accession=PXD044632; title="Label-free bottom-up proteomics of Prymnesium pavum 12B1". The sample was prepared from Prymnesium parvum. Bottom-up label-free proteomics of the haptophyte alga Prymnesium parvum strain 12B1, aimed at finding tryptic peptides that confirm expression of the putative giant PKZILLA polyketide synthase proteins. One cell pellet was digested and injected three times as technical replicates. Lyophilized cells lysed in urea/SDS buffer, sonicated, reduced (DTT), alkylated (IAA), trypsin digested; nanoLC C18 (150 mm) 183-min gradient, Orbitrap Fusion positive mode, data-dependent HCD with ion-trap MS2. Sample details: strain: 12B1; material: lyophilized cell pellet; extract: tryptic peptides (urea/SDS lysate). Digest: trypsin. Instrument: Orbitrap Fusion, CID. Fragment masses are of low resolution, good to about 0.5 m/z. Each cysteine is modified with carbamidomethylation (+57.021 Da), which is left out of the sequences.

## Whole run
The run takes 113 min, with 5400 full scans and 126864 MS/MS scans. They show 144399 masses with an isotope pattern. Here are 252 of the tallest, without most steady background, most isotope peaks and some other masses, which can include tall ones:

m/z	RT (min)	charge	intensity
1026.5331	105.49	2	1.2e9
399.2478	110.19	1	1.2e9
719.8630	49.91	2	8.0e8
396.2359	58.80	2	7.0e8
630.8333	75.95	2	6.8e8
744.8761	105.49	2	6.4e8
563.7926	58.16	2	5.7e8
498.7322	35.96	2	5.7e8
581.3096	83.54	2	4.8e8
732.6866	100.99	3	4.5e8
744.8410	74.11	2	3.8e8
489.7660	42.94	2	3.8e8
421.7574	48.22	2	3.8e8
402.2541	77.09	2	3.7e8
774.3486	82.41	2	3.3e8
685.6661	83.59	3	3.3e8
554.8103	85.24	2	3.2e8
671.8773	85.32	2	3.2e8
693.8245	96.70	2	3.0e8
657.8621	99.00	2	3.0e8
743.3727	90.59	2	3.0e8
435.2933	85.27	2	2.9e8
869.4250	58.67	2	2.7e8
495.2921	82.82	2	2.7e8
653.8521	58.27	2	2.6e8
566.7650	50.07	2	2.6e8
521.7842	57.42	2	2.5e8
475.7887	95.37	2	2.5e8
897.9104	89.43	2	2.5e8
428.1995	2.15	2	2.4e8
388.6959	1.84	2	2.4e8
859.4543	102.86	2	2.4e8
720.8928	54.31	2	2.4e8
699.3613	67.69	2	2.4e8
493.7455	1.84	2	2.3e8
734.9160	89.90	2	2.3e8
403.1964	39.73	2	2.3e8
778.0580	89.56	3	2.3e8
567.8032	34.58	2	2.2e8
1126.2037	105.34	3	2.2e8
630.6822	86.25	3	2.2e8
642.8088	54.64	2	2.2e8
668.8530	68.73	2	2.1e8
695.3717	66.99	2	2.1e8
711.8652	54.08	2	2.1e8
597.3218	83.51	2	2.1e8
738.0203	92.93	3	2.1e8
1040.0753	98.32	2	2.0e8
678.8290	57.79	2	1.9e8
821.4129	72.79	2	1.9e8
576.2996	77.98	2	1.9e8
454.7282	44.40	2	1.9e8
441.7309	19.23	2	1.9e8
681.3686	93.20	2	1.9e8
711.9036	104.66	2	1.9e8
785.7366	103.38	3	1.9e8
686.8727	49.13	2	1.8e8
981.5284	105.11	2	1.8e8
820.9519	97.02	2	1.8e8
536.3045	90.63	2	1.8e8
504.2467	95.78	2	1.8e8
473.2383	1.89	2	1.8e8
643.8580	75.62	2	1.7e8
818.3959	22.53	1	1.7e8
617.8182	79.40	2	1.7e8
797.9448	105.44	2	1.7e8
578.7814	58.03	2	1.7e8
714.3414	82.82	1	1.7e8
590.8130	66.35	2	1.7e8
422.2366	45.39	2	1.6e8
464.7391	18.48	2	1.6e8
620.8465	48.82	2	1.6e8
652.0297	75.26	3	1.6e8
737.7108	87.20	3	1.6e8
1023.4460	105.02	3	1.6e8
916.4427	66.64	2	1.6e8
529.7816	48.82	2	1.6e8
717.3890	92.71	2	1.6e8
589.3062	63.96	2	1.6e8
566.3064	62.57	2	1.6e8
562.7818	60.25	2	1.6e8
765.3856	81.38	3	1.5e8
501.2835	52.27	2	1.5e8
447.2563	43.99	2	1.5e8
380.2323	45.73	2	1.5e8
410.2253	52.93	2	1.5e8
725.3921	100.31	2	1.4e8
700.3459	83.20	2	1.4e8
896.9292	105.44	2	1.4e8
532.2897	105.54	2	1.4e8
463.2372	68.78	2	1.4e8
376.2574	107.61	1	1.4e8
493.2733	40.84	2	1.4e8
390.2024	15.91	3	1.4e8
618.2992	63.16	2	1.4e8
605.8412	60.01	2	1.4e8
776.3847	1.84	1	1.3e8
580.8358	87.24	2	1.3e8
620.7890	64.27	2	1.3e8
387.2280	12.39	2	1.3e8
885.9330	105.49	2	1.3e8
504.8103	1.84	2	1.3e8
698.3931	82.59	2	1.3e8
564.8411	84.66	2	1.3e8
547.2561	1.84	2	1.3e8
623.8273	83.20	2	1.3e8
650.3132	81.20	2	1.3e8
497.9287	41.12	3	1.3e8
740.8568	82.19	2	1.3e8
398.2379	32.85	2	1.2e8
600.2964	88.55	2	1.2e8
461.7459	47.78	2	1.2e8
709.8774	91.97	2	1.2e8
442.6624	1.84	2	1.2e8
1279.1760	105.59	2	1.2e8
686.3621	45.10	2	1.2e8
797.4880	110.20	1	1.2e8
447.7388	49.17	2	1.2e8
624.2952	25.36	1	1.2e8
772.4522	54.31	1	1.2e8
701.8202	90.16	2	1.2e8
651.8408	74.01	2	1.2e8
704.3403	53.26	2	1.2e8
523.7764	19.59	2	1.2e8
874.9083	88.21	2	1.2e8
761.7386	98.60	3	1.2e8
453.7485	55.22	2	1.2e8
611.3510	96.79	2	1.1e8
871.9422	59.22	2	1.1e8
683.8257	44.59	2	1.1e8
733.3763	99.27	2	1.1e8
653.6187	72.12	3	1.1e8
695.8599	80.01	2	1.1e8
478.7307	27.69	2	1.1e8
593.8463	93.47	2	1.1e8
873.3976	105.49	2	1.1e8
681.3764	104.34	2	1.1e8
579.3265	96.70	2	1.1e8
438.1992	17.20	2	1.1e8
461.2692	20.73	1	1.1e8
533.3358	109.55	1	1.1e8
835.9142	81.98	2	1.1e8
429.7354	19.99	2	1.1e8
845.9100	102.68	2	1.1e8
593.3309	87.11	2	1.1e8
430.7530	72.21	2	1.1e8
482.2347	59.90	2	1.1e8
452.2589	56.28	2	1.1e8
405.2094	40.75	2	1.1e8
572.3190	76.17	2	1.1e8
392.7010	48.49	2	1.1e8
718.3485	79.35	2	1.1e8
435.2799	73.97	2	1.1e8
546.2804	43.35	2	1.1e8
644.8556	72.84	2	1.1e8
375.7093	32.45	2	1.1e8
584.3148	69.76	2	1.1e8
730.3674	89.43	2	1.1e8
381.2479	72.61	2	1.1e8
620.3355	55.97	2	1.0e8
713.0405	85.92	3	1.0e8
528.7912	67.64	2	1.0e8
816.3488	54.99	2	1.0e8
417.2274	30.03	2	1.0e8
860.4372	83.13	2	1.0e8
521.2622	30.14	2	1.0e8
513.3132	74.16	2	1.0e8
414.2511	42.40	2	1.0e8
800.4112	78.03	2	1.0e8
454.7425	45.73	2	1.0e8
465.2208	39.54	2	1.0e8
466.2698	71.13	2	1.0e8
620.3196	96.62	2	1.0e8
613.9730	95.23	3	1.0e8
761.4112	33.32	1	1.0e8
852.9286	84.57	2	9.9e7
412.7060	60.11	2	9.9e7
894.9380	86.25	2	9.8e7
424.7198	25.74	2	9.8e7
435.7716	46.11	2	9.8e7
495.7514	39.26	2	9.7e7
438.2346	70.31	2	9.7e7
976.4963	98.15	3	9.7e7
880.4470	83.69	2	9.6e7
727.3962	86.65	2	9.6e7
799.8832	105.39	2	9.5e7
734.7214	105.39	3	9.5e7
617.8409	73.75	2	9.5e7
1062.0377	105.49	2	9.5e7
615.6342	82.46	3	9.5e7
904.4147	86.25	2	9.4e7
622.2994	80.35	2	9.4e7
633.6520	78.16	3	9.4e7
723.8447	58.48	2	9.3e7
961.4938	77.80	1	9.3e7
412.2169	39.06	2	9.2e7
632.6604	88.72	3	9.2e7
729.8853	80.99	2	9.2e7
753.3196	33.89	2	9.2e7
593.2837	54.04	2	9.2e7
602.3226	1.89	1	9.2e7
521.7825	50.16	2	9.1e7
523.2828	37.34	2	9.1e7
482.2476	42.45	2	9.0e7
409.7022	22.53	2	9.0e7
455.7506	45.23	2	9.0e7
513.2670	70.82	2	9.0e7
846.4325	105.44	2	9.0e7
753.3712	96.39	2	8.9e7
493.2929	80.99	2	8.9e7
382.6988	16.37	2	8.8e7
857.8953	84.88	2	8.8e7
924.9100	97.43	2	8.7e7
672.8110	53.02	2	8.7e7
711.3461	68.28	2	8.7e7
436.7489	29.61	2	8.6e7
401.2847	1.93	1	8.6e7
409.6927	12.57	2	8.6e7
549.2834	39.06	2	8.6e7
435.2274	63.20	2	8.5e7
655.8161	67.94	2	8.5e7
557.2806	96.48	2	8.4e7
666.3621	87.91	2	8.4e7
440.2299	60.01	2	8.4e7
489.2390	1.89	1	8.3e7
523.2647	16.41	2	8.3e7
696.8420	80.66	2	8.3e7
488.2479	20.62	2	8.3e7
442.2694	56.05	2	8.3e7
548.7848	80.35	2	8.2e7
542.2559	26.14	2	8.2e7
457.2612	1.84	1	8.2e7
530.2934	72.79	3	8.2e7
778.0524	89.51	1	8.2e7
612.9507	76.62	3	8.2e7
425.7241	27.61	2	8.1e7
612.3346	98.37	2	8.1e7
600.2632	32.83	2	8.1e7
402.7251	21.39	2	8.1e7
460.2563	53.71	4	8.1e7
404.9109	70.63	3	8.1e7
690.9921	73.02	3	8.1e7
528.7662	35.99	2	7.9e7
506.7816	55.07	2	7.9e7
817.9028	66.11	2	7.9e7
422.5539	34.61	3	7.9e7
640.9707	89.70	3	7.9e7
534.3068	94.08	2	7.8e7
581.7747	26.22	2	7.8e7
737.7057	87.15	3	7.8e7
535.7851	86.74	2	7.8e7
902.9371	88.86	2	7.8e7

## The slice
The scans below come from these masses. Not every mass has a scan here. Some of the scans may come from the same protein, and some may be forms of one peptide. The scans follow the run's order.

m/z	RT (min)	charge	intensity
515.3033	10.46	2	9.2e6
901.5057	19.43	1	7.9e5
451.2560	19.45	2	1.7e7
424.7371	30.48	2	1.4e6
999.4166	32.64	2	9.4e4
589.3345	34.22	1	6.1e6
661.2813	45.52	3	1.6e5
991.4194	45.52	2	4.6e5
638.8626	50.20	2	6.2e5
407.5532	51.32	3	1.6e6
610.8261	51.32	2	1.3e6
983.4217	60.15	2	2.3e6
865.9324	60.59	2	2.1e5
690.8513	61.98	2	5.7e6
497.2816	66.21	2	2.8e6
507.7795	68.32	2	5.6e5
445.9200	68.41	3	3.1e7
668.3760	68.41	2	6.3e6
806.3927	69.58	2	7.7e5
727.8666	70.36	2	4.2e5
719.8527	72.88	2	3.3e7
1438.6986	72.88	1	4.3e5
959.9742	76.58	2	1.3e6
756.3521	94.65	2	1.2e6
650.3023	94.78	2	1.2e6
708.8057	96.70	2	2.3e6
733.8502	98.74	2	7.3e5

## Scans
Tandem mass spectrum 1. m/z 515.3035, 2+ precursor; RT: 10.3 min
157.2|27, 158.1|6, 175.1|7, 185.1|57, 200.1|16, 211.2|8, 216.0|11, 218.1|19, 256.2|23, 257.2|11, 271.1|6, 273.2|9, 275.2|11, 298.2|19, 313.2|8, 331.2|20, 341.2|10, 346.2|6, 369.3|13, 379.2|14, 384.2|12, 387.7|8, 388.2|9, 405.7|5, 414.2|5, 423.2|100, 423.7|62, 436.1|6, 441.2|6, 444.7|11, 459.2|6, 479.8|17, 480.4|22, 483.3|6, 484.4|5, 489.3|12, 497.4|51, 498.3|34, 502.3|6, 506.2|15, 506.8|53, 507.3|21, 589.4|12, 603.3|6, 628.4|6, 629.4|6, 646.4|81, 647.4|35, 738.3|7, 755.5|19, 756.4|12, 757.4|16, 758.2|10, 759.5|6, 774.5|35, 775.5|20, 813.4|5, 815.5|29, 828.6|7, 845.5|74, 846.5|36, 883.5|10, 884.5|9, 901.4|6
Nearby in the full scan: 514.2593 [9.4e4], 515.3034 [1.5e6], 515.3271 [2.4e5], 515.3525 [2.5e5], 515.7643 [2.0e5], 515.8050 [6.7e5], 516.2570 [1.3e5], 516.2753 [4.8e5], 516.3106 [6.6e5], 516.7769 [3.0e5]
Fragment annotation: 275.2 y2; 502.3 y4; 589.4 y5; 646.4 y6; 774.5 y7; 387.7 y7++; 845.5 y8; 423.7 y8++; 479.8 y9++; 185.1 b2; 256.2 b3; 384.2 b4; 441.2 b5; 755.5 b8; 883.5 b9; 628.4 y6-H2O; 629.4 y6-NH3; 828.6 y8-NH3; 738.3 b8-NH3; 157.2 a2; 506.2 precursor-H2O++; 647.4 y6 isotope; 756.4 b8 isotope; 775.5 y7 isotope; 846.5 y8 isotope
Best candidate: ALAQGSNLKK (99%)
Protein: Large ribosomal subunit protein uL23 N-terminal domain-containing protein (AB1Y20_023736, A0AB34JH39)

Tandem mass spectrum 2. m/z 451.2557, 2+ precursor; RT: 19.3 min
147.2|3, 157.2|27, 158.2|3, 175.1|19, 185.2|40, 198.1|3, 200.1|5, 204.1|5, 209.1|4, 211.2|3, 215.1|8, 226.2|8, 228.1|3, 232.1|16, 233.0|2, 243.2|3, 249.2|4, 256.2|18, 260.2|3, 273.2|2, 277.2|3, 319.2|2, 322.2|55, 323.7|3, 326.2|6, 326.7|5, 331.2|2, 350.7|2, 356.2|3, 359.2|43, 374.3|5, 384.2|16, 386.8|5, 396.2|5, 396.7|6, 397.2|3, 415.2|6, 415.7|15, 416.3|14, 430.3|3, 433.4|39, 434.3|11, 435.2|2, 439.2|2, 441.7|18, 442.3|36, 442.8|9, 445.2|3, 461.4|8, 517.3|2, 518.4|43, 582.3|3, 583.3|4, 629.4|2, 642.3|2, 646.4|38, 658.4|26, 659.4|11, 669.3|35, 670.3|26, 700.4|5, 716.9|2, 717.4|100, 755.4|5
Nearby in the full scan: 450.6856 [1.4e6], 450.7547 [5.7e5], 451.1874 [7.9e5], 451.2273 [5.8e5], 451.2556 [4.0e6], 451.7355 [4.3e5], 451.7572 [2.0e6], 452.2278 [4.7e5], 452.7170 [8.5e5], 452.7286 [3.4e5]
Against scan 1, the neutral mass is about 128.10 Da lighter. The peaks in common include scan 1's b2, b3, b4 and b8. Shifted by that mass: scan 1's y2 to 147.2 (y1 here), y4 to 374.3 (y3 here), y5 to 461.4 (y4 here), y6 to 518.4 (y5 here), y7 to 646.4 (y6 here).
Fragment annotation: 147.2 y1; 260.2 y2; 374.3 y3; 461.4 y4; 518.4 y5; 646.4 y6; 717.4 y7; 359.2 y7++; 415.7 y8++; 185.2 b2; 256.2 b3; 384.2 b4; 755.4 b8; 629.4 y6-NH3; 700.4 y7-NH3; 157.2 a2; 228.1 a3; 442.3 precursor-H2O++
Best candidate: ALAQGSNLK (99%)
Protein: Large ribosomal subunit protein uL23 N-terminal domain-containing protein (AB1Y20_023736, A0AB34JH39)

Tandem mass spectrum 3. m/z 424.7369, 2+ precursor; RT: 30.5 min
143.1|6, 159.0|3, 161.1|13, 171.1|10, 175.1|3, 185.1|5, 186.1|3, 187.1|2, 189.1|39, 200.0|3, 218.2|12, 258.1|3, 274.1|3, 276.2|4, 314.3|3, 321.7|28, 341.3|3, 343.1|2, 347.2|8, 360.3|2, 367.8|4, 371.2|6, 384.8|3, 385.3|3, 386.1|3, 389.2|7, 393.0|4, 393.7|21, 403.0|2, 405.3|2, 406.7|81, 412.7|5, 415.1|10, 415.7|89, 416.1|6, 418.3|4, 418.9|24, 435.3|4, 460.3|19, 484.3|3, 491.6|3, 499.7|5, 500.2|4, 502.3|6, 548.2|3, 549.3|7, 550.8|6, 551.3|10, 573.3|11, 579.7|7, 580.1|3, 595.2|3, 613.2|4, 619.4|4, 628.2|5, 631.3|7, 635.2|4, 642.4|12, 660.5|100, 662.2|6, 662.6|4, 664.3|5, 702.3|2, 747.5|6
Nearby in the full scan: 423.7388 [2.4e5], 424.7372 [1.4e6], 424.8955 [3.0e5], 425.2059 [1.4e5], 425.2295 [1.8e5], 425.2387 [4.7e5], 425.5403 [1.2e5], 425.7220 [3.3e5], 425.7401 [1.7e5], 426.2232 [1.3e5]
Fragment annotation: 218.2 y2; 347.2 y3; 460.3 y4; 573.3 y5; 660.5 y6; 747.5 y7; 189.1 b2; 276.2 b3; 389.2 b4; 502.3 b5; 631.3 b6; 642.4 y6-H2O; 321.7 y6-H2O++; 171.1 b2-H2O; 258.1 b3-H2O; 371.2 b4-H2O; 484.3 b5-H2O; 161.1 a2; 415.7 precursor-H2O++
Best candidate: TSSILEAK (99%)
Protein: Histone-binding protein RBBP4-like N-terminal domain-containing protein (AB1Y20_018546, A0AB34JQ95)

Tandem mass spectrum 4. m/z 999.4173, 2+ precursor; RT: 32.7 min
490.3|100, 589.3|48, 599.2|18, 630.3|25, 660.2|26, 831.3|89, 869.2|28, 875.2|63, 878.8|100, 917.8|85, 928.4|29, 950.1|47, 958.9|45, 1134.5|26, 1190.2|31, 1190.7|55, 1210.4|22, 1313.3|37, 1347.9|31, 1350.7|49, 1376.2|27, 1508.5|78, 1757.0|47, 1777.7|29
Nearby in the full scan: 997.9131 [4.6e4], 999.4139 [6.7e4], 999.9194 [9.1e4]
Fragment annotation: 490.3 y5; 589.3 y6; 1190.7 y11; 1350.7 y12; 1757.0 y16; 878.8 y16++; 928.4 y17++; 1134.5 b11; 1508.5 b14; 630.3 b7-H2O; 1777.7 b17-NH3
Best candidate: AAVDSGM[Oxidation]CPNDM[Oxidation]QVGQTGK (90%)
Protein: Electron transfer flavoprotein subunit alpha (AB1Y20_009893, A0AB34K792)

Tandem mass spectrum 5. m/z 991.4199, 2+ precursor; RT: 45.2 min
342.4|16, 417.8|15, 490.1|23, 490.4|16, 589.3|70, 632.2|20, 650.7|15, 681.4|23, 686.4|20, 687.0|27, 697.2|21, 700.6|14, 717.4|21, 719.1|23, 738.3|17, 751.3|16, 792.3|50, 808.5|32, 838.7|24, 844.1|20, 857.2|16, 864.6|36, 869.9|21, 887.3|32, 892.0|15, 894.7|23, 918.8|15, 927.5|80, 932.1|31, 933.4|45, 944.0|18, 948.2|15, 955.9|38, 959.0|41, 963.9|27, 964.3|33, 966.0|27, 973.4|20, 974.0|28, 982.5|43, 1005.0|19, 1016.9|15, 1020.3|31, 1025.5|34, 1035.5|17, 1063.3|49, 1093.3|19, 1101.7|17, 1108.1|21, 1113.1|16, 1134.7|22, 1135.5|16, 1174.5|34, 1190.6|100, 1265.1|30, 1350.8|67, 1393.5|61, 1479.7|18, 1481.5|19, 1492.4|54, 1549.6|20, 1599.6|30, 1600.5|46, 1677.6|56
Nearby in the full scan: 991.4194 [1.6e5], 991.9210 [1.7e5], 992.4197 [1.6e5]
Fragment annotation: 589.3 y6; 717.4 y7; 864.6 y8; 1190.6 y11; 1481.5 y13; 955.9 y18++; 632.2 b7; 792.3 b8; 1393.5 b13; 1549.6 b15; 1677.6 b16; 490.1 y5 or y9++; 982.5 precursor-H2O++
Best candidate: AAVDSGMCPNDM[Oxidation]QVGQTGK (99%)
Protein: Electron transfer flavoprotein subunit alpha (AB1Y20_009893, A0AB34K792)

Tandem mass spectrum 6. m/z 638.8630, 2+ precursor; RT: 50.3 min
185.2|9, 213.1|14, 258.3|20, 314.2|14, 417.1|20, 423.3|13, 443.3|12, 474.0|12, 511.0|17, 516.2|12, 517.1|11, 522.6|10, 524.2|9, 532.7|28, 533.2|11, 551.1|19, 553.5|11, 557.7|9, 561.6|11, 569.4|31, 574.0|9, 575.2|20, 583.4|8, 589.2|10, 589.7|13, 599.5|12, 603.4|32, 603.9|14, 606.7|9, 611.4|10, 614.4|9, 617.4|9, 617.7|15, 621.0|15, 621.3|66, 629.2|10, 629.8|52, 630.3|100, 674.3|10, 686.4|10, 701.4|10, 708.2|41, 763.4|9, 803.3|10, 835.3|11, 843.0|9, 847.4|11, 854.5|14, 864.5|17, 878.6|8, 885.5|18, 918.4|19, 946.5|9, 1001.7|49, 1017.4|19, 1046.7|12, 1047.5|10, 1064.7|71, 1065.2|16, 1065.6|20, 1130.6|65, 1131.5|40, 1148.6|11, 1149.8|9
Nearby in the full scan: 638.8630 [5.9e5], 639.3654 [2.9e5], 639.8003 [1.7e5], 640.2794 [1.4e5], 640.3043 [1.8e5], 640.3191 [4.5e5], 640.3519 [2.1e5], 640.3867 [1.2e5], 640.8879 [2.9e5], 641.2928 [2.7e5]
Fragment annotation: 423.3 y3; 611.4 y5; 708.2 y6; 864.5 y7; 1064.7 y9; 213.1 b2; 314.2 b3; 569.4 b5; 854.5 b8; 1001.7 b9; 1130.6 b10; 946.5 y8-NH3; 185.2 a2; 630.3 precursor-H2O++; 1131.5 b10 isotope
Best candidate: VITVRPTSFEK (99%)
Protein: Electron transfer flavoprotein subunit alpha (AB1Y20_009893, A0AB34K792)

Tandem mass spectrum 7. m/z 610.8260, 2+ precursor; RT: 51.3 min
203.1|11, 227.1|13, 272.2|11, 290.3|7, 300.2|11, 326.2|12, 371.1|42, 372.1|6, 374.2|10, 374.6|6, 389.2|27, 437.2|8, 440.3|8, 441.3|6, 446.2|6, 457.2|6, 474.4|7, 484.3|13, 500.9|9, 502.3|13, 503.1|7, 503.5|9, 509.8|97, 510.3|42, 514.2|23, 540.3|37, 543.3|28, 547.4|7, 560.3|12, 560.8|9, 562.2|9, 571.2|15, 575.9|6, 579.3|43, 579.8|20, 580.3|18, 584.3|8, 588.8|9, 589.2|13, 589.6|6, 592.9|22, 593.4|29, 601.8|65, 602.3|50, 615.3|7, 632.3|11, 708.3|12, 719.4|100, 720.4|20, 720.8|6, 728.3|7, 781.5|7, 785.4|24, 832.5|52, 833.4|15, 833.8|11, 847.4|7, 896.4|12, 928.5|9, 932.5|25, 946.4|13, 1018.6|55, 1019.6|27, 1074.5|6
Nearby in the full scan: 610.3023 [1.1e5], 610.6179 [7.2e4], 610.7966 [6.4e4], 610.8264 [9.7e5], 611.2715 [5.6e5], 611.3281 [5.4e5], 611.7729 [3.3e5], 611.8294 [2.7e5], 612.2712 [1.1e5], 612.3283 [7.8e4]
Fragment annotation: 374.2 y3; 632.3 y5; 719.4 y6; 832.5 y7; 1018.6 y8; 509.8 y8++; 560.3 y9++; 203.1 b2; 389.2 b3; 502.3 b4; 589.2 b5; 847.4 b7; 946.4 b8; 1074.5 b9; 615.3 y5-NH3; 371.1 b3-H2O; 484.3 b4-H2O; 571.2 b5-H2O; 928.5 b8-H2O; 474.4 a4; 601.8 precursor-H2O++; 720.4 y6 isotope; 833.4 y7 isotope; 1019.6 y8 isotope
Best candidate: TTWLSEEVKK (99%)
Protein: Electron transfer flavoprotein subunit alpha (AB1Y20_009893, A0AB34K792)

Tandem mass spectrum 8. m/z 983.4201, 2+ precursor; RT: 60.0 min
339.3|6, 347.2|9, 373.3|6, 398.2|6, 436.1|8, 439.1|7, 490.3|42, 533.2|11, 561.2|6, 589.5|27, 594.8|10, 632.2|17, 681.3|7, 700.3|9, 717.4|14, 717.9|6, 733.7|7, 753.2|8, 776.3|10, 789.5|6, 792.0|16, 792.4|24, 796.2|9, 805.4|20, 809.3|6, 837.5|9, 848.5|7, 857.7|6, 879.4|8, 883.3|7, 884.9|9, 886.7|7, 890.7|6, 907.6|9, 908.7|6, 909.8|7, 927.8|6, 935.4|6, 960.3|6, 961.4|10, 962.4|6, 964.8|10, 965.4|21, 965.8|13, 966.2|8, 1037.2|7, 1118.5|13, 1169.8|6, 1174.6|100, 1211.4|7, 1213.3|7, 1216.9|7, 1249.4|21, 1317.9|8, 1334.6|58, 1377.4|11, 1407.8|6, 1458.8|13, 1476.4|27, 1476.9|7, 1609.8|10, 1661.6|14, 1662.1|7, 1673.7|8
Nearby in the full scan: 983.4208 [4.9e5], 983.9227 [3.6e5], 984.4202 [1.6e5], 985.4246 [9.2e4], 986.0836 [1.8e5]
Relative to scan 5, this peptide measures about 16.00 Da lighter. Shared peaks include scan 5's b7, b8, y6 and y7. Shifted by that mass: scan 5's b13 to 1377.4, b16 to 1661.6, y8 to 848.5, y11 to 1174.6.
Fragment annotation: 490.3 y5; 589.5 y6; 717.4 y7; 848.5 y8; 1174.6 y11; 1334.6 y12; 733.7 y13++; 1609.8 y15; 805.4 y15++; 632.2 b7; 792.4 b8; 1118.5 b11; 1249.4 b12; 1377.4 b13; 1476.4 b14; 1661.6 b16; 700.3 y7-NH3; 339.3 b4-H2O
Best candidate: AAVDSGMCPNDMQVGQTGK (99%)
Protein: Electron transfer flavoprotein subunit alpha (AB1Y20_009893, A0AB34K792)

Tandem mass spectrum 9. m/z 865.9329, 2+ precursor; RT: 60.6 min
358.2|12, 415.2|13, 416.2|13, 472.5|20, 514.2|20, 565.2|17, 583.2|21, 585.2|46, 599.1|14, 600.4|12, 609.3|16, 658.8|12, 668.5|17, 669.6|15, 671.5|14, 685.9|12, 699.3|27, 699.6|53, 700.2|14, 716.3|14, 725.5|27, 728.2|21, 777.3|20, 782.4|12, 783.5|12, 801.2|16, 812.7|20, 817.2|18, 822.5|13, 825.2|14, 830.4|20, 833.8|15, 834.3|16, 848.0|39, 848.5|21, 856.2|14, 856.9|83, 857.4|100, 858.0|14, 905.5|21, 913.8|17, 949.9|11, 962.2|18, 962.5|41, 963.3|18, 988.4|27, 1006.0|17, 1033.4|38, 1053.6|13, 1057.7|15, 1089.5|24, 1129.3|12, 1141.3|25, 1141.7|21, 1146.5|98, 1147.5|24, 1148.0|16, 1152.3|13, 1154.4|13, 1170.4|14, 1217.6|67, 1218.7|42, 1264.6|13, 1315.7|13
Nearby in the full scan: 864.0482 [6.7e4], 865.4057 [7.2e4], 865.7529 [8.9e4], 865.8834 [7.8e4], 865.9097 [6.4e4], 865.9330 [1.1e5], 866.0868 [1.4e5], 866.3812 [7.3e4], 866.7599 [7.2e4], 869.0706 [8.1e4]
Fragment annotation: 416.2 y4; 905.5 y9; 962.5 y10; 1033.4 y11; 1315.7 b14; 514.2 y5-NH3; 1053.6 b12-H2O; 857.4 precursor-H2O++
Best candidate: VNTNGLVAGSSAEDVAAR (90%)
Protein: Radical SAM core domain-containing protein (AB1Y20_014917, A0AB34JWV6)

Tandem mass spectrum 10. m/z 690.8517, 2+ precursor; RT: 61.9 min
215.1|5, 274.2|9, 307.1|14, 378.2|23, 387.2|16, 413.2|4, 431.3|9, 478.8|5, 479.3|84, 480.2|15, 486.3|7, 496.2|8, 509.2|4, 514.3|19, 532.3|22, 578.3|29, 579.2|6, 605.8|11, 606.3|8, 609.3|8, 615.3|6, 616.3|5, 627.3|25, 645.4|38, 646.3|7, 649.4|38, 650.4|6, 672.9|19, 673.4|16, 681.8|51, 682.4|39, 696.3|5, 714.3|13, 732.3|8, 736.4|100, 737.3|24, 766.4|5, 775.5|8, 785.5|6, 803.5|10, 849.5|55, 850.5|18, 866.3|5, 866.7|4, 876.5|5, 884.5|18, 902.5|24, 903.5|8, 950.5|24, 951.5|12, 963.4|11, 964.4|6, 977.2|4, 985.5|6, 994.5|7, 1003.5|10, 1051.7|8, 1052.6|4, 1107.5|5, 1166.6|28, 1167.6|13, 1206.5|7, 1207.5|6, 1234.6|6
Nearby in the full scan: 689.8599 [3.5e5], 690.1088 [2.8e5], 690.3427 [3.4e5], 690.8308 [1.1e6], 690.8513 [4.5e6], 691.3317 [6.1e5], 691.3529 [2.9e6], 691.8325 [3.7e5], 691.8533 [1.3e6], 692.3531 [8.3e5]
Fragment annotation: 307.1 y2; 378.2 y3; 479.3 y4; 578.3 y5; 649.4 y6; 736.4 y7; 849.5 y8; 950.5 y9; 1051.7 y10; 1166.6 y11; 215.1 b2; 431.3 b4; 532.3 b5; 645.4 b6; 732.3 b7; 803.5 b8; 902.5 b9; 1003.5 b10; 1234.6 b12; 413.2 b4-H2O; 514.3 b5-H2O; 627.3 b6-H2O; 714.3 b7-H2O; 785.5 b8-H2O; 884.5 b9-H2O; 985.5 b10-H2O; 775.5 a8; 1206.5 a12; 681.8 precursor-H2O++; 480.2 y4 isotope; 579.2 y5 isotope; 646.3 b6 isotope; 650.4 y6 isotope; 737.3 y7 isotope; 850.5 y8 isotope; 903.5 b9 isotope; 951.5 y9 isotope; 1052.6 y10 isotope; 1167.6 y11 isotope
Best candidate: LTDTTLSAVTACK (99%)
Protein: Electron transfer flavoprotein subunit alpha (AB1Y20_009893, A0AB34K792)

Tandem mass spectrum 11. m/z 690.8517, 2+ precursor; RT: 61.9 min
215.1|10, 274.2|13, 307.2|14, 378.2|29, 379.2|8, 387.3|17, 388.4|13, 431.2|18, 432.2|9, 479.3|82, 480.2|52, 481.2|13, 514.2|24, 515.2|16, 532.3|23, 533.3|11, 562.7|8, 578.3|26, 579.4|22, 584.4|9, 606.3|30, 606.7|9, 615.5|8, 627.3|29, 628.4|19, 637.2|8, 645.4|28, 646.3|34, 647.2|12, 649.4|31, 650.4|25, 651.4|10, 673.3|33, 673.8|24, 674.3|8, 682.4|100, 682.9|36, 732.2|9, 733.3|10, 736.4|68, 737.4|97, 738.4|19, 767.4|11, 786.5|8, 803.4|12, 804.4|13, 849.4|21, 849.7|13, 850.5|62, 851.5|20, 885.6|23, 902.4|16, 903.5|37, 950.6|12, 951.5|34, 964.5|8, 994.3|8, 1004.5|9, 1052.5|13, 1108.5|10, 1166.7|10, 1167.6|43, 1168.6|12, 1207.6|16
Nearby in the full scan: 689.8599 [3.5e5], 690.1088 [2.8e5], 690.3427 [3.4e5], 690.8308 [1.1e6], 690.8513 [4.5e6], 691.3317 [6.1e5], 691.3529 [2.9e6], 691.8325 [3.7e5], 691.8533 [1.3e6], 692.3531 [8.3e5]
Same precursor as scan 10 and at about the same time. The peaks in common include scan 10's y3, y4, y5, y6, y7, y8, y9 and y11.
Fragment annotation: 307.2 y2; 378.2 y3; 479.3 y4; 578.3 y5; 649.4 y6; 736.4 y7; 849.4 y8; 950.6 y9; 1166.7 y11; 215.1 b2; 431.2 b4; 532.3 b5; 645.4 b6; 803.4 b8; 902.4 b9; 514.2 b5-H2O; 627.3 b6-H2O; 379.2 y3 isotope; 533.3 b5 isotope
Best candidate: LTDTTLSAVTACK (99%)
Protein: Electron transfer flavoprotein subunit alpha (AB1Y20_009893, A0AB34K792)

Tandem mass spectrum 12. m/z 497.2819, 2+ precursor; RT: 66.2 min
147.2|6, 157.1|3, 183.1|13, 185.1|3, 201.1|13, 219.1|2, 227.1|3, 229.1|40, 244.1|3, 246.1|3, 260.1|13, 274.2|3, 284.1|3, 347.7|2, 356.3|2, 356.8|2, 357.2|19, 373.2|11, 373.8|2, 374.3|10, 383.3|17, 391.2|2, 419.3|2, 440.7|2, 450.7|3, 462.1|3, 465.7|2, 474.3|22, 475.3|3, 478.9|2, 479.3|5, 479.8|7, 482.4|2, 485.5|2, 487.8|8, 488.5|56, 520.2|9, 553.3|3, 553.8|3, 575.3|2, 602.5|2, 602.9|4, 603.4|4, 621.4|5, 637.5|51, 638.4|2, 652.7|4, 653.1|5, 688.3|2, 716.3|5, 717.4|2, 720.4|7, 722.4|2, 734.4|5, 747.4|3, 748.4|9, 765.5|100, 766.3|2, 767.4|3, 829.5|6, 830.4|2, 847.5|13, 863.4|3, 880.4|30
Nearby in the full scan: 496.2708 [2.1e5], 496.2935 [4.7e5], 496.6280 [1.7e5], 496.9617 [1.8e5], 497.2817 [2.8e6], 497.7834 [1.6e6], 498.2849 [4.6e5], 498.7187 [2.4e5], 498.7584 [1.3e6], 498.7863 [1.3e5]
Fragment annotation: 147.2 y1; 260.1 y2; 373.2 y3; 474.3 y4; 637.5 y5; 765.5 y6; 383.3 y6++; 880.4 y7; 229.1 b2; 357.2 b3; 520.2 b4; 621.4 b5; 734.4 b6; 847.5 b7; 747.4 y6-H2O; 748.4 y6-NH3; 863.4 y7-NH3; 716.3 b6-H2O; 829.5 b7-H2O; 201.1 a2; 488.5 precursor-H2O++; 475.3 y4 isotope; 638.4 y5 isotope
Best candidate: LDQYTILK (99%)
Protein: Large ribosomal subunit protein uL23 N-terminal domain-containing protein (AB1Y20_023736, A0AB34JH39)

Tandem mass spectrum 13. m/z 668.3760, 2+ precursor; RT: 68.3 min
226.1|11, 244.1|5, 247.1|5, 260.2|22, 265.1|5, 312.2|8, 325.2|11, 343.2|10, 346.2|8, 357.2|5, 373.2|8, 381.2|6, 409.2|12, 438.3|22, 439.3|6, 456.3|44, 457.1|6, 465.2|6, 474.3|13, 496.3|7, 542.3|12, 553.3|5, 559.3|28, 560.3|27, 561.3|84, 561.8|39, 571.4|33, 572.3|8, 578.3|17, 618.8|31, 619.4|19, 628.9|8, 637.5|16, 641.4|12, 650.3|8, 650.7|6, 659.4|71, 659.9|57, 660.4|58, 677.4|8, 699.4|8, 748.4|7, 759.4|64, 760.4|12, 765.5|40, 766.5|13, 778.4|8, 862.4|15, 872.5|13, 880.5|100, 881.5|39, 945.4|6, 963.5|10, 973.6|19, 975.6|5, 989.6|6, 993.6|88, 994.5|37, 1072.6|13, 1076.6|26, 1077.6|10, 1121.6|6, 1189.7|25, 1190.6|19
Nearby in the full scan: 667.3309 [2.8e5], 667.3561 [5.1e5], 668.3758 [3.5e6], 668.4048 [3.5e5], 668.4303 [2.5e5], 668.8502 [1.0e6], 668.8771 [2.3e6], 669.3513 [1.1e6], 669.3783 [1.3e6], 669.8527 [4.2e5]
Compared with scan 12, the neutral mass is about 342.19 Da heavier. The peaks in common include that scan's y2, y3, y4, y5, y6 and y7. Shifted by that mass: scan 12's b2 to 571.4 (b5 here), b3 to 699.4 (b6 here), b4 to 862.4 (b7 here), b5 to 963.5 (b8 here), b6 to 1076.6 (b9 here).
Fragment annotation: 260.2 y2; 373.2 y3; 474.3 y4; 637.5 y5; 765.5 y6; 880.5 y7; 993.6 y8; 1121.6 y9; 561.3 y9++; 618.8 y10++; 343.2 b3; 456.3 b4; 571.4 b5; 699.4 b6; 862.4 b7; 963.5 b8; 1076.6 b9; 1189.7 b10; 748.4 y6-NH3; 975.6 y8-H2O; 325.2 b3-H2O; 438.3 b4-H2O; 553.3 b5-H2O; 945.4 b8-H2O; 659.4 precursor-H2O++; 572.3 b5 isotope; 766.5 y6 isotope; 881.5 y7 isotope; 994.5 y8 isotope; 1077.6 b9 isotope; 1190.6 b10 isotope
Best candidate: VDKLDQYTILK (99%)
Protein: Large ribosomal subunit protein uL23 N-terminal domain-containing protein (AB1Y20_023736, A0AB34JH39)

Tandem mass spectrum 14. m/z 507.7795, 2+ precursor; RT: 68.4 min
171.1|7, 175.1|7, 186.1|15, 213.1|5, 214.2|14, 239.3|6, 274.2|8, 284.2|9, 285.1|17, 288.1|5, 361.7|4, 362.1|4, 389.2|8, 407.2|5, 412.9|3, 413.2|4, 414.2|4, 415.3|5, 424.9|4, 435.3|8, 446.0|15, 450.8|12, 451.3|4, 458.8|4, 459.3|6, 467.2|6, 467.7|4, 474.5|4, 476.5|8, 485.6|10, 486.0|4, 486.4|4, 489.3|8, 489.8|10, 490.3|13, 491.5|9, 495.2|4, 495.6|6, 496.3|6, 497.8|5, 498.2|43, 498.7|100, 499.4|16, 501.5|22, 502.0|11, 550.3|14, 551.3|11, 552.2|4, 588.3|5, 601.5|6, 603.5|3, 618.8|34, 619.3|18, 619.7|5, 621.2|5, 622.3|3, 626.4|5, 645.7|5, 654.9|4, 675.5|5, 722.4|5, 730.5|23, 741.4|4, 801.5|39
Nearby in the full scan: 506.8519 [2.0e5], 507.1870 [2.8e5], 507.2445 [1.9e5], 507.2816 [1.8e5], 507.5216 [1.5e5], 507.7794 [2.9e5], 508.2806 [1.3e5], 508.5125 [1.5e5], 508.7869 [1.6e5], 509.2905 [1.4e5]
Fragment annotation: 175.1 y1; 274.2 y2; 389.2 y3; 601.5 y5; 730.5 y6; 801.5 y7; 450.8 y8++; 214.2 b2; 285.1 b3; 414.2 b4; 626.4 b6; 741.4 b7; 495.2 b5-H2O; 496.3 b5-NH3; 186.1 a2; 498.7 precursor-H2O++
Best candidate: NVAEVLDVR (99%)
Protein: EamA domain-containing protein (AB1Y20_016633, A0AB34IDA9)

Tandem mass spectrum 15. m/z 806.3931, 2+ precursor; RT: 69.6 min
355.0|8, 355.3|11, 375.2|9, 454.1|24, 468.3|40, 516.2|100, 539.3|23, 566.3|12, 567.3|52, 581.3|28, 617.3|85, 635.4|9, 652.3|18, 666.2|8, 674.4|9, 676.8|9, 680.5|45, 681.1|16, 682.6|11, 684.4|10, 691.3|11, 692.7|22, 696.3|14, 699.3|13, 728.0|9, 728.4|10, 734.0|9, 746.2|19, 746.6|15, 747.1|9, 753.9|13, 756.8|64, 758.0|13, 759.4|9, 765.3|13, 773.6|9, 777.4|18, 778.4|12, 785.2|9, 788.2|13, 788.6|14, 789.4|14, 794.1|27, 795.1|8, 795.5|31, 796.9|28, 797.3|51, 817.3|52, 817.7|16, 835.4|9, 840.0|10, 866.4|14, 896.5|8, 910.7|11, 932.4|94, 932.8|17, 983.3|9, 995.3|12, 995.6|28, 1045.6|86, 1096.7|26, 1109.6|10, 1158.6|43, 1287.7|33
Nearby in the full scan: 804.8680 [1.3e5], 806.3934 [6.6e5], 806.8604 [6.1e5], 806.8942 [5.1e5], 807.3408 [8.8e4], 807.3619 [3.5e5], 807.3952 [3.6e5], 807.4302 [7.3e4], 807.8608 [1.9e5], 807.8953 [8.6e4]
Fragment annotation: 516.2 y4; 617.3 y5; 746.2 y6; 817.3 y7; 932.4 y8; 1045.6 y9; 1158.6 y10; 1287.7 y11; 756.8 y13++; 454.1 b4; 567.3 b5; 680.5 b6; 795.5 b7; 866.4 b8; 995.6 b9; 1096.7 b10; 728.4 y6-H2O; 777.4 b7-H2O; 539.3 a5; 652.3 a6; 797.3 precursor-H2O++
Best candidate: VPQELIDAETPEDR (99%)
Protein: C2 domain-containing protein (AB1Y20_010503, A0AB34IRB0)

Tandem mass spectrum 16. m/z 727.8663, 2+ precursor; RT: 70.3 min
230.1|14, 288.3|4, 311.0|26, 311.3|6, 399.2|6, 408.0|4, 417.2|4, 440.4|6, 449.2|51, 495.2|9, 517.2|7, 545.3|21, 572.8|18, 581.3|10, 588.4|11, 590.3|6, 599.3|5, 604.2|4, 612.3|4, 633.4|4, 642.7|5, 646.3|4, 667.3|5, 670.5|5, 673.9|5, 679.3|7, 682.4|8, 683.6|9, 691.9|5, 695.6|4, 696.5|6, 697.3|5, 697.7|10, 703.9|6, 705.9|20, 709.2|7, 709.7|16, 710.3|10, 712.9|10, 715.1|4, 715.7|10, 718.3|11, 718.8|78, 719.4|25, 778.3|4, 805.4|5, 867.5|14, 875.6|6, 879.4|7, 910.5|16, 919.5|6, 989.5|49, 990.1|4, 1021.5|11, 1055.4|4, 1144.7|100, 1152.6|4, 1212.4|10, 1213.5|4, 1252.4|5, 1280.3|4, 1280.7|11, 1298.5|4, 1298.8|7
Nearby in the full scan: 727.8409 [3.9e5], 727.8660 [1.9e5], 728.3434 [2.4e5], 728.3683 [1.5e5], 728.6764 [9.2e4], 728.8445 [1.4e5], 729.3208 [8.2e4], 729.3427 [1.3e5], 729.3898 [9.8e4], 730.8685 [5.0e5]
Fragment annotation: 545.3 y5; 805.4 y7; 919.5 y8; 1144.7 y10; 572.8 y10++; 311.0 b2; 408.0 b3; 910.5 b7; 230.1 y2-H2O; 633.4 b5-NH3; 1280.7 a11; 718.8 precursor-H2O++
Best candidate: YM[Oxidation]PQNPYLIATK (99%)
Protein: Histone-binding protein RBBP4-like N-terminal domain-containing protein (AB1Y20_018546, A0AB34JQ95)

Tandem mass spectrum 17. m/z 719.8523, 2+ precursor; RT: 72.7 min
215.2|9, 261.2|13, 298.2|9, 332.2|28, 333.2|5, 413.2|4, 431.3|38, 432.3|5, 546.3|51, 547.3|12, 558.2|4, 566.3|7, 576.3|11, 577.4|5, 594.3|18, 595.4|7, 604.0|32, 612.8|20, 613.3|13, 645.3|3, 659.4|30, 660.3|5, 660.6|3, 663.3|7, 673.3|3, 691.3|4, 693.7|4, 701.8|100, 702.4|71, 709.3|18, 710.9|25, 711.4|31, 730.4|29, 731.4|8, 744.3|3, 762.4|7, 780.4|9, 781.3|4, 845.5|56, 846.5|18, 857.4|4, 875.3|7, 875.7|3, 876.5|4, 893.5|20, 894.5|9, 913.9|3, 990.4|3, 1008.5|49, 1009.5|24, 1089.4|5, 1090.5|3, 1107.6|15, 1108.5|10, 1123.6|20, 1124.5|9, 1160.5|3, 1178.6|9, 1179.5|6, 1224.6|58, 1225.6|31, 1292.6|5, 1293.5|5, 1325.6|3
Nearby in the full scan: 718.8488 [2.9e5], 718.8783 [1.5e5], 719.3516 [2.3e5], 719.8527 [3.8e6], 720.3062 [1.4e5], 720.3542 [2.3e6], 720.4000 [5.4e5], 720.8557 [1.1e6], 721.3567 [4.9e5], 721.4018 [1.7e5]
Fragment annotation: 261.2 y2; 332.2 y3; 546.3 y5; 659.4 y6; 730.4 y7; 845.5 y8; 1008.5 y9; 1123.6 y10; 1224.6 y11; 612.8 y11++; 1325.6 y12; 663.3 y12++; 215.2 b2; 594.3 b5; 709.3 b6; 780.4 b7; 893.5 b8; 1107.6 b10; 1178.6 b11; 1292.6 b12; 604.0 y11-H2O++; 298.2 b3-H2O; 413.2 b4-H2O; 576.3 b5-H2O; 691.3 b6-H2O; 762.4 b7-H2O; 1160.5 b11-H2O; 566.3 a5; 431.3 y4 or b4; 710.9 precursor-H2O++; 547.3 y5 isotope; 577.4 b5-H2O isotope; 595.4 b5 isotope; 660.3 y6 isotope; 731.4 y7 isotope; 781.3 b7 isotope; 846.5 y8 isotope; 894.5 b8 isotope; 1009.5 y9 isotope; 1108.5 b10 isotope; 1124.5 y10 isotope; 1179.5 b11 isotope; 1225.6 y11 isotope
Best candidate: LTTDYDALDVANK (99%)
Protein: Large ribosomal subunit protein uL23 N-terminal domain-containing protein (AB1Y20_023736, A0AB34JH39)

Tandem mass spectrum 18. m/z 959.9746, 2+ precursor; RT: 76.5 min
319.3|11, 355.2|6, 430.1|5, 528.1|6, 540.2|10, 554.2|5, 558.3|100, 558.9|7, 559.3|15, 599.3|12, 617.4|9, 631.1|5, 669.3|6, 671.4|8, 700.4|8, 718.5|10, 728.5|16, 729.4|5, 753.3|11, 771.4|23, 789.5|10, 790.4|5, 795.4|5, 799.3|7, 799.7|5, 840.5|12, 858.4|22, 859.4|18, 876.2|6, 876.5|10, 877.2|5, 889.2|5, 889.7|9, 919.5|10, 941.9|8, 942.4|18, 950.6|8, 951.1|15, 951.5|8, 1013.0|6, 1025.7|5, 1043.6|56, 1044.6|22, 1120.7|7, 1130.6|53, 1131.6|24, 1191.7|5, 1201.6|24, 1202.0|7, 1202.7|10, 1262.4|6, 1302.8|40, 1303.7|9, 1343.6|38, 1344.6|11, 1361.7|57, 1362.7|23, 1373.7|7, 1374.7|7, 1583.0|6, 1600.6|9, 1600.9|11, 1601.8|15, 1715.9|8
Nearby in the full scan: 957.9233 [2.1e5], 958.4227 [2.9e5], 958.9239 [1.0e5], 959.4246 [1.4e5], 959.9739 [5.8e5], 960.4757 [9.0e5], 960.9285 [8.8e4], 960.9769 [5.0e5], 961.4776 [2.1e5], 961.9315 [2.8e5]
Fragment annotation: 319.3 y3; 558.3 y6; 671.4 y7; 728.5 y8; 799.3 y9; 1043.6 y11; 1130.6 y12; 1201.6 y13; 1302.8 y14; 1373.7 y15; 889.2 y20++; 617.4 b8; 718.5 b9; 789.5 b10; 876.5 b11; 1120.7 b13; 1191.7 b14; 1361.7 b16; 1600.9 b19; 1715.9 b20; 540.2 y6-H2O; 1025.7 y11-H2O; 528.1 b7-H2O; 599.3 b8-H2O; 700.4 b9-H2O; 771.4 b10-H2O; 858.4 b11-H2O; 1343.6 b16-H2O; 1583.0 b19-H2O; 951.1 precursor-H2O++; 729.4 y8 isotope; 790.4 b10 isotope; 1044.6 y11 isotope; 1131.6 y12 isotope; 1303.7 y14 isotope; 1344.6 b16-H2O isotope; 1362.7 b16 isotope; 1374.7 y15 isotope
Best candidate: AATSGGTATASPFAGLPAAN[Deamidated]GK (95%)
Protein: Electron transfer flavoprotein subunit alpha (AB1Y20_009893, A0AB34K792)

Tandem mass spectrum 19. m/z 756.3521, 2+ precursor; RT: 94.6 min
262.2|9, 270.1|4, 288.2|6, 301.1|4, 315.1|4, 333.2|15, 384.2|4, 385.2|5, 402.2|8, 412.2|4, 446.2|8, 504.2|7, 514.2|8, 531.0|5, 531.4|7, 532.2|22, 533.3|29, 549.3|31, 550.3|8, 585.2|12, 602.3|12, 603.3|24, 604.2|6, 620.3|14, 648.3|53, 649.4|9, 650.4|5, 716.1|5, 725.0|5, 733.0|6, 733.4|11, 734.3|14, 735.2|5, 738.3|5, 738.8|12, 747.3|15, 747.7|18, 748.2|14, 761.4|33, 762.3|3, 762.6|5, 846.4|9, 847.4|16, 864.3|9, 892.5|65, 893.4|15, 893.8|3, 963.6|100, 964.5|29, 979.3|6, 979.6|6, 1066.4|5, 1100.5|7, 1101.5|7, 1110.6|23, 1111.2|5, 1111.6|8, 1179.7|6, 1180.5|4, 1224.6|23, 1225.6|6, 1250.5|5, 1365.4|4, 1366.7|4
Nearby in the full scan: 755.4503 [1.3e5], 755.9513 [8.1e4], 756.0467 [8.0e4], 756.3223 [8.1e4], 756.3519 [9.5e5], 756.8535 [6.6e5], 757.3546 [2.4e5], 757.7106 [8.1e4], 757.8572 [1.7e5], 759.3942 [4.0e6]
Fragment annotation: 262.2 y2; 333.2 y3; 446.2 y4; 533.3 y5; 648.3 y6; 761.4 y7; 892.5 y8; 963.6 y9; 1110.6 y10; 1224.6 y11; 288.2 b3; 402.2 b4; 549.3 b5; 620.3 b6; 864.3 b8; 979.6 b9; 1066.4 b10; 1179.7 b11; 1250.5 b12; 270.1 b3-H2O; 384.2 b4-H2O; 385.2 b4-NH3; 532.2 b5-NH3; 602.3 b6-H2O; 603.3 b6-NH3; 733.4 b7-H2O; 734.3 b7-NH3; 846.4 b8-H2O; 847.4 b8-NH3; 747.3 precursor-H2O++; 550.3 b5 isotope; 604.2 b6-NH3 isotope; 649.4 y6 isotope; 735.2 b7-NH3 isotope; 762.3 y7 isotope; 893.4 y8 isotope; 964.5 y9 isotope; 1225.6 y11 isotope
Best candidate: TGENFAMLDSLADK (99%)
Protein: Electron transfer flavoprotein subunit alpha (AB1Y20_009893, A0AB34K792)

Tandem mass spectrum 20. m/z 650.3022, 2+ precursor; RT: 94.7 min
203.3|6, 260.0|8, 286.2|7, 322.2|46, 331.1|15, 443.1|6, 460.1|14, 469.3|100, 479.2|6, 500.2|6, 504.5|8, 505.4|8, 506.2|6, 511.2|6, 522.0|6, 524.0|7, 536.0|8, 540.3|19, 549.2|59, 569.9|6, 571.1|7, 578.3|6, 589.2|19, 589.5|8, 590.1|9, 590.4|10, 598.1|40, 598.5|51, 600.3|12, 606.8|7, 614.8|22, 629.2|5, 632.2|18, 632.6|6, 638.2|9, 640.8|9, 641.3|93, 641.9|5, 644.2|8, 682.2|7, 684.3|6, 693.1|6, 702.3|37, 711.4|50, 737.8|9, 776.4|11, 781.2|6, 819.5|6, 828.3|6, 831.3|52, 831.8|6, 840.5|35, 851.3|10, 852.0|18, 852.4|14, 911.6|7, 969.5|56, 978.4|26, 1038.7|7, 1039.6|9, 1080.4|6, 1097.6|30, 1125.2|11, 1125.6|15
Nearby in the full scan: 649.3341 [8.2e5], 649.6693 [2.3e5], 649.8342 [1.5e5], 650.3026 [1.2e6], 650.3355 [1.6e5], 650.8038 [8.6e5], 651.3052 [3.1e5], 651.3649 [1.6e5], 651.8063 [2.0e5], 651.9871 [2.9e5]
Fragment annotation: 322.2 y2; 469.3 y3; 598.1 y4; 711.4 y5; 840.5 y6; 969.5 y7; 1097.6 y8; 549.2 y8++; 614.8 y9++; 331.1 b3; 460.1 b4; 589.2 b5; 702.3 b6; 831.3 b7; 978.4 b8; 1080.4 y8-NH3; 540.3 y8-H2O++; 443.1 b4-NH3; 571.1 b5-H2O; 684.3 b6-H2O; 641.3 precursor-H2O++
Best candidate: AMQEELEFFR (99%)
Protein: C2 domain-containing protein (AB1Y20_010503, A0AB34IRB0)

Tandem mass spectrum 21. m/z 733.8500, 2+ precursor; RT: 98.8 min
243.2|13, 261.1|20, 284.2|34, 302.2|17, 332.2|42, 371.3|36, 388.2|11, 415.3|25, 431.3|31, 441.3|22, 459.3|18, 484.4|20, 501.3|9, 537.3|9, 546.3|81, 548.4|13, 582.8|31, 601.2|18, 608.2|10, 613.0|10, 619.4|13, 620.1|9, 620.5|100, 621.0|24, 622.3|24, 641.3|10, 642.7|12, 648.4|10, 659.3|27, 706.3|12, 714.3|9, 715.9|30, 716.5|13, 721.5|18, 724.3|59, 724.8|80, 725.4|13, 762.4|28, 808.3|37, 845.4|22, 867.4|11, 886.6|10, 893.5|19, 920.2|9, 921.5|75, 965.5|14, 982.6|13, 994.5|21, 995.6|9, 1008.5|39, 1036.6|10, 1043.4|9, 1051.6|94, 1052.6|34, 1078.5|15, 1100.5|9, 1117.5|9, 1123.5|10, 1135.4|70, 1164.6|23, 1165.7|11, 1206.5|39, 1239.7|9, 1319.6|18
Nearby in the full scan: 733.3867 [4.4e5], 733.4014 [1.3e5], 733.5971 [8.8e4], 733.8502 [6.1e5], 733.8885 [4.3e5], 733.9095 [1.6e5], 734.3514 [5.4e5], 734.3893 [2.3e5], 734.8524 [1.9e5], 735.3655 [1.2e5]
Relative to scan 17, this peptide measures about 28.00 Da heavier. Shared peaks include scan 17's y2, y3, y5, y6, y8, y9, y10 and y11++. Moved by the same mass: that scan's b2 to 243.2, b5 to 622.3, b7 to 808.3, b8 to 921.5, b10 to 1135.4.
Fragment annotation: 261.1 y2; 332.2 y3; 431.3 y4; 546.3 y5; 659.3 y6; 845.4 y8; 1008.5 y9; 1123.5 y10; 613.0 y11++; 243.2 b2; 459.3 b4; 622.3 b5; 808.3 b7; 921.5 b8; 1135.4 b10; 1206.5 b11; 441.3 b4-H2O; 1117.5 b10-H2O; 724.8 precursor-H2O++
Best candidate: [Formyl]-LTTDYDALDVANK (90%)
Protein: Large ribosomal subunit protein uL23 N-terminal domain-containing protein (AB1Y20_023736, A0AB34JH39)

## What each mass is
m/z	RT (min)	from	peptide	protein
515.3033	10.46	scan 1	ALAQGSNLKK	Large ribosomal subunit protein uL23 N-terminal domain-containing protein (A0AB34JH39)
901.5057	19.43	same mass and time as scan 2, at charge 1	ALAQGSNLK	Large ribosomal subunit protein uL23 N-terminal domain-containing protein (A0AB34JH39)
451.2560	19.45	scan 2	ALAQGSNLK	Large ribosomal subunit protein uL23 N-terminal domain-containing protein (A0AB34JH39)
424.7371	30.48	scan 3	TSSILEAK	Histone-binding protein RBBP4-like N-terminal domain-containing protein (A0AB34JQ95)
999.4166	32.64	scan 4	AAVDSGM[Oxidation]CPNDM[Oxidation]QVGQTGK	Electron transfer flavoprotein subunit alpha (A0AB34K792)
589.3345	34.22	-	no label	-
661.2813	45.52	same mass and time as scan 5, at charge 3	AAVDSGMCPNDM[Oxidation]QVGQTGK	Electron transfer flavoprotein subunit alpha (A0AB34K792)
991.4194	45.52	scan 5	AAVDSGMCPNDM[Oxidation]QVGQTGK	Electron transfer flavoprotein subunit alpha (A0AB34K792)
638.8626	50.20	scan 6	VITVRPTSFEK	Electron transfer flavoprotein subunit alpha (A0AB34K792)
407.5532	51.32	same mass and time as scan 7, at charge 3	TTWLSEEVKK	Electron transfer flavoprotein subunit alpha (A0AB34K792)
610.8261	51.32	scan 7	TTWLSEEVKK	Electron transfer flavoprotein subunit alpha (A0AB34K792)
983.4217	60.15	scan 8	AAVDSGMCPNDMQVGQTGK	Electron transfer flavoprotein subunit alpha (A0AB34K792)
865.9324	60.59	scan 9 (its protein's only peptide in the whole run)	VNTNGLVAGSSAEDVAAR	Radical SAM core domain-containing protein (A0AB34JWV6) (rests on one peptide)
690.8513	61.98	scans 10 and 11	LTDTTLSAVTACK	Electron transfer flavoprotein subunit alpha (A0AB34K792)
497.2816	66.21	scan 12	LDQYTILK	Large ribosomal subunit protein uL23 N-terminal domain-containing protein (A0AB34JH39)
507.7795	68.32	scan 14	NVAEVLDVR	EamA domain-containing protein (A0AB34IDA9)
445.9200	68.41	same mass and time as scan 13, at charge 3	VDKLDQYTILK	Large ribosomal subunit protein uL23 N-terminal domain-containing protein (A0AB34JH39)
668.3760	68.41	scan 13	VDKLDQYTILK	Large ribosomal subunit protein uL23 N-terminal domain-containing protein (A0AB34JH39)
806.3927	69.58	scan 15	VPQELIDAETPEDR	C2 domain-containing protein (A0AB34IRB0)
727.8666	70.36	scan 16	YM[Oxidation]PQNPYLIATK	Histone-binding protein RBBP4-like N-terminal domain-containing protein (A0AB34JQ95)
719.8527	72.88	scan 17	LTTDYDALDVANK	Large ribosomal subunit protein uL23 N-terminal domain-containing protein (A0AB34JH39)
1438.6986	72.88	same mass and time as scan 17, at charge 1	LTTDYDALDVANK	Large ribosomal subunit protein uL23 N-terminal domain-containing protein (A0AB34JH39)
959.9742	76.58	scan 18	AATSGGTATASPFAGLPAAN[Deamidated]GK	Electron transfer flavoprotein subunit alpha (A0AB34K792)
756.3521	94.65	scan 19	TGENFAMLDSLADK	Electron transfer flavoprotein subunit alpha (A0AB34K792)
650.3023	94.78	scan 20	AMQEELEFFR	C2 domain-containing protein (A0AB34IRB0)
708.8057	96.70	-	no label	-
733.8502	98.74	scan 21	[Formyl]-LTTDYDALDVANK	Large ribosomal subunit protein uL23 N-terminal domain-containing protein (A0AB34JH39)

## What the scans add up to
- Scans 1, 2, 12, 13, 17 and 21: 5 peptides of Large ribosomal subunit protein uL23 N-terminal domain-containing protein (AB1Y20_023736, A0AB34JH39). These scans cover residues 16-25, 57-67 and 129-141 of its 145 residues.
- Scans 3 and 16: 2 peptides of Histone-binding protein RBBP4-like N-terminal domain-containing protein (AB1Y20_018546, A0AB34JQ95). These scans cover residues 129-140 and 210-217 of its 424 residues.
- Scans 4, 5, 6, 7, 8, 10, 11, 18 and 19: 6 peptides of Electron transfer flavoprotein subunit alpha (AB1Y20_009893, A0AB34K792). These scans cover residues 23-35, 154-196, 217-230 and 240-258 of its 322 residues.
- Scans 15 and 20: 2 peptides of C2 domain-containing protein (AB1Y20_010503, A0AB34IRB0). These scans cover residues 67-80 and 592-601 of its 692 residues.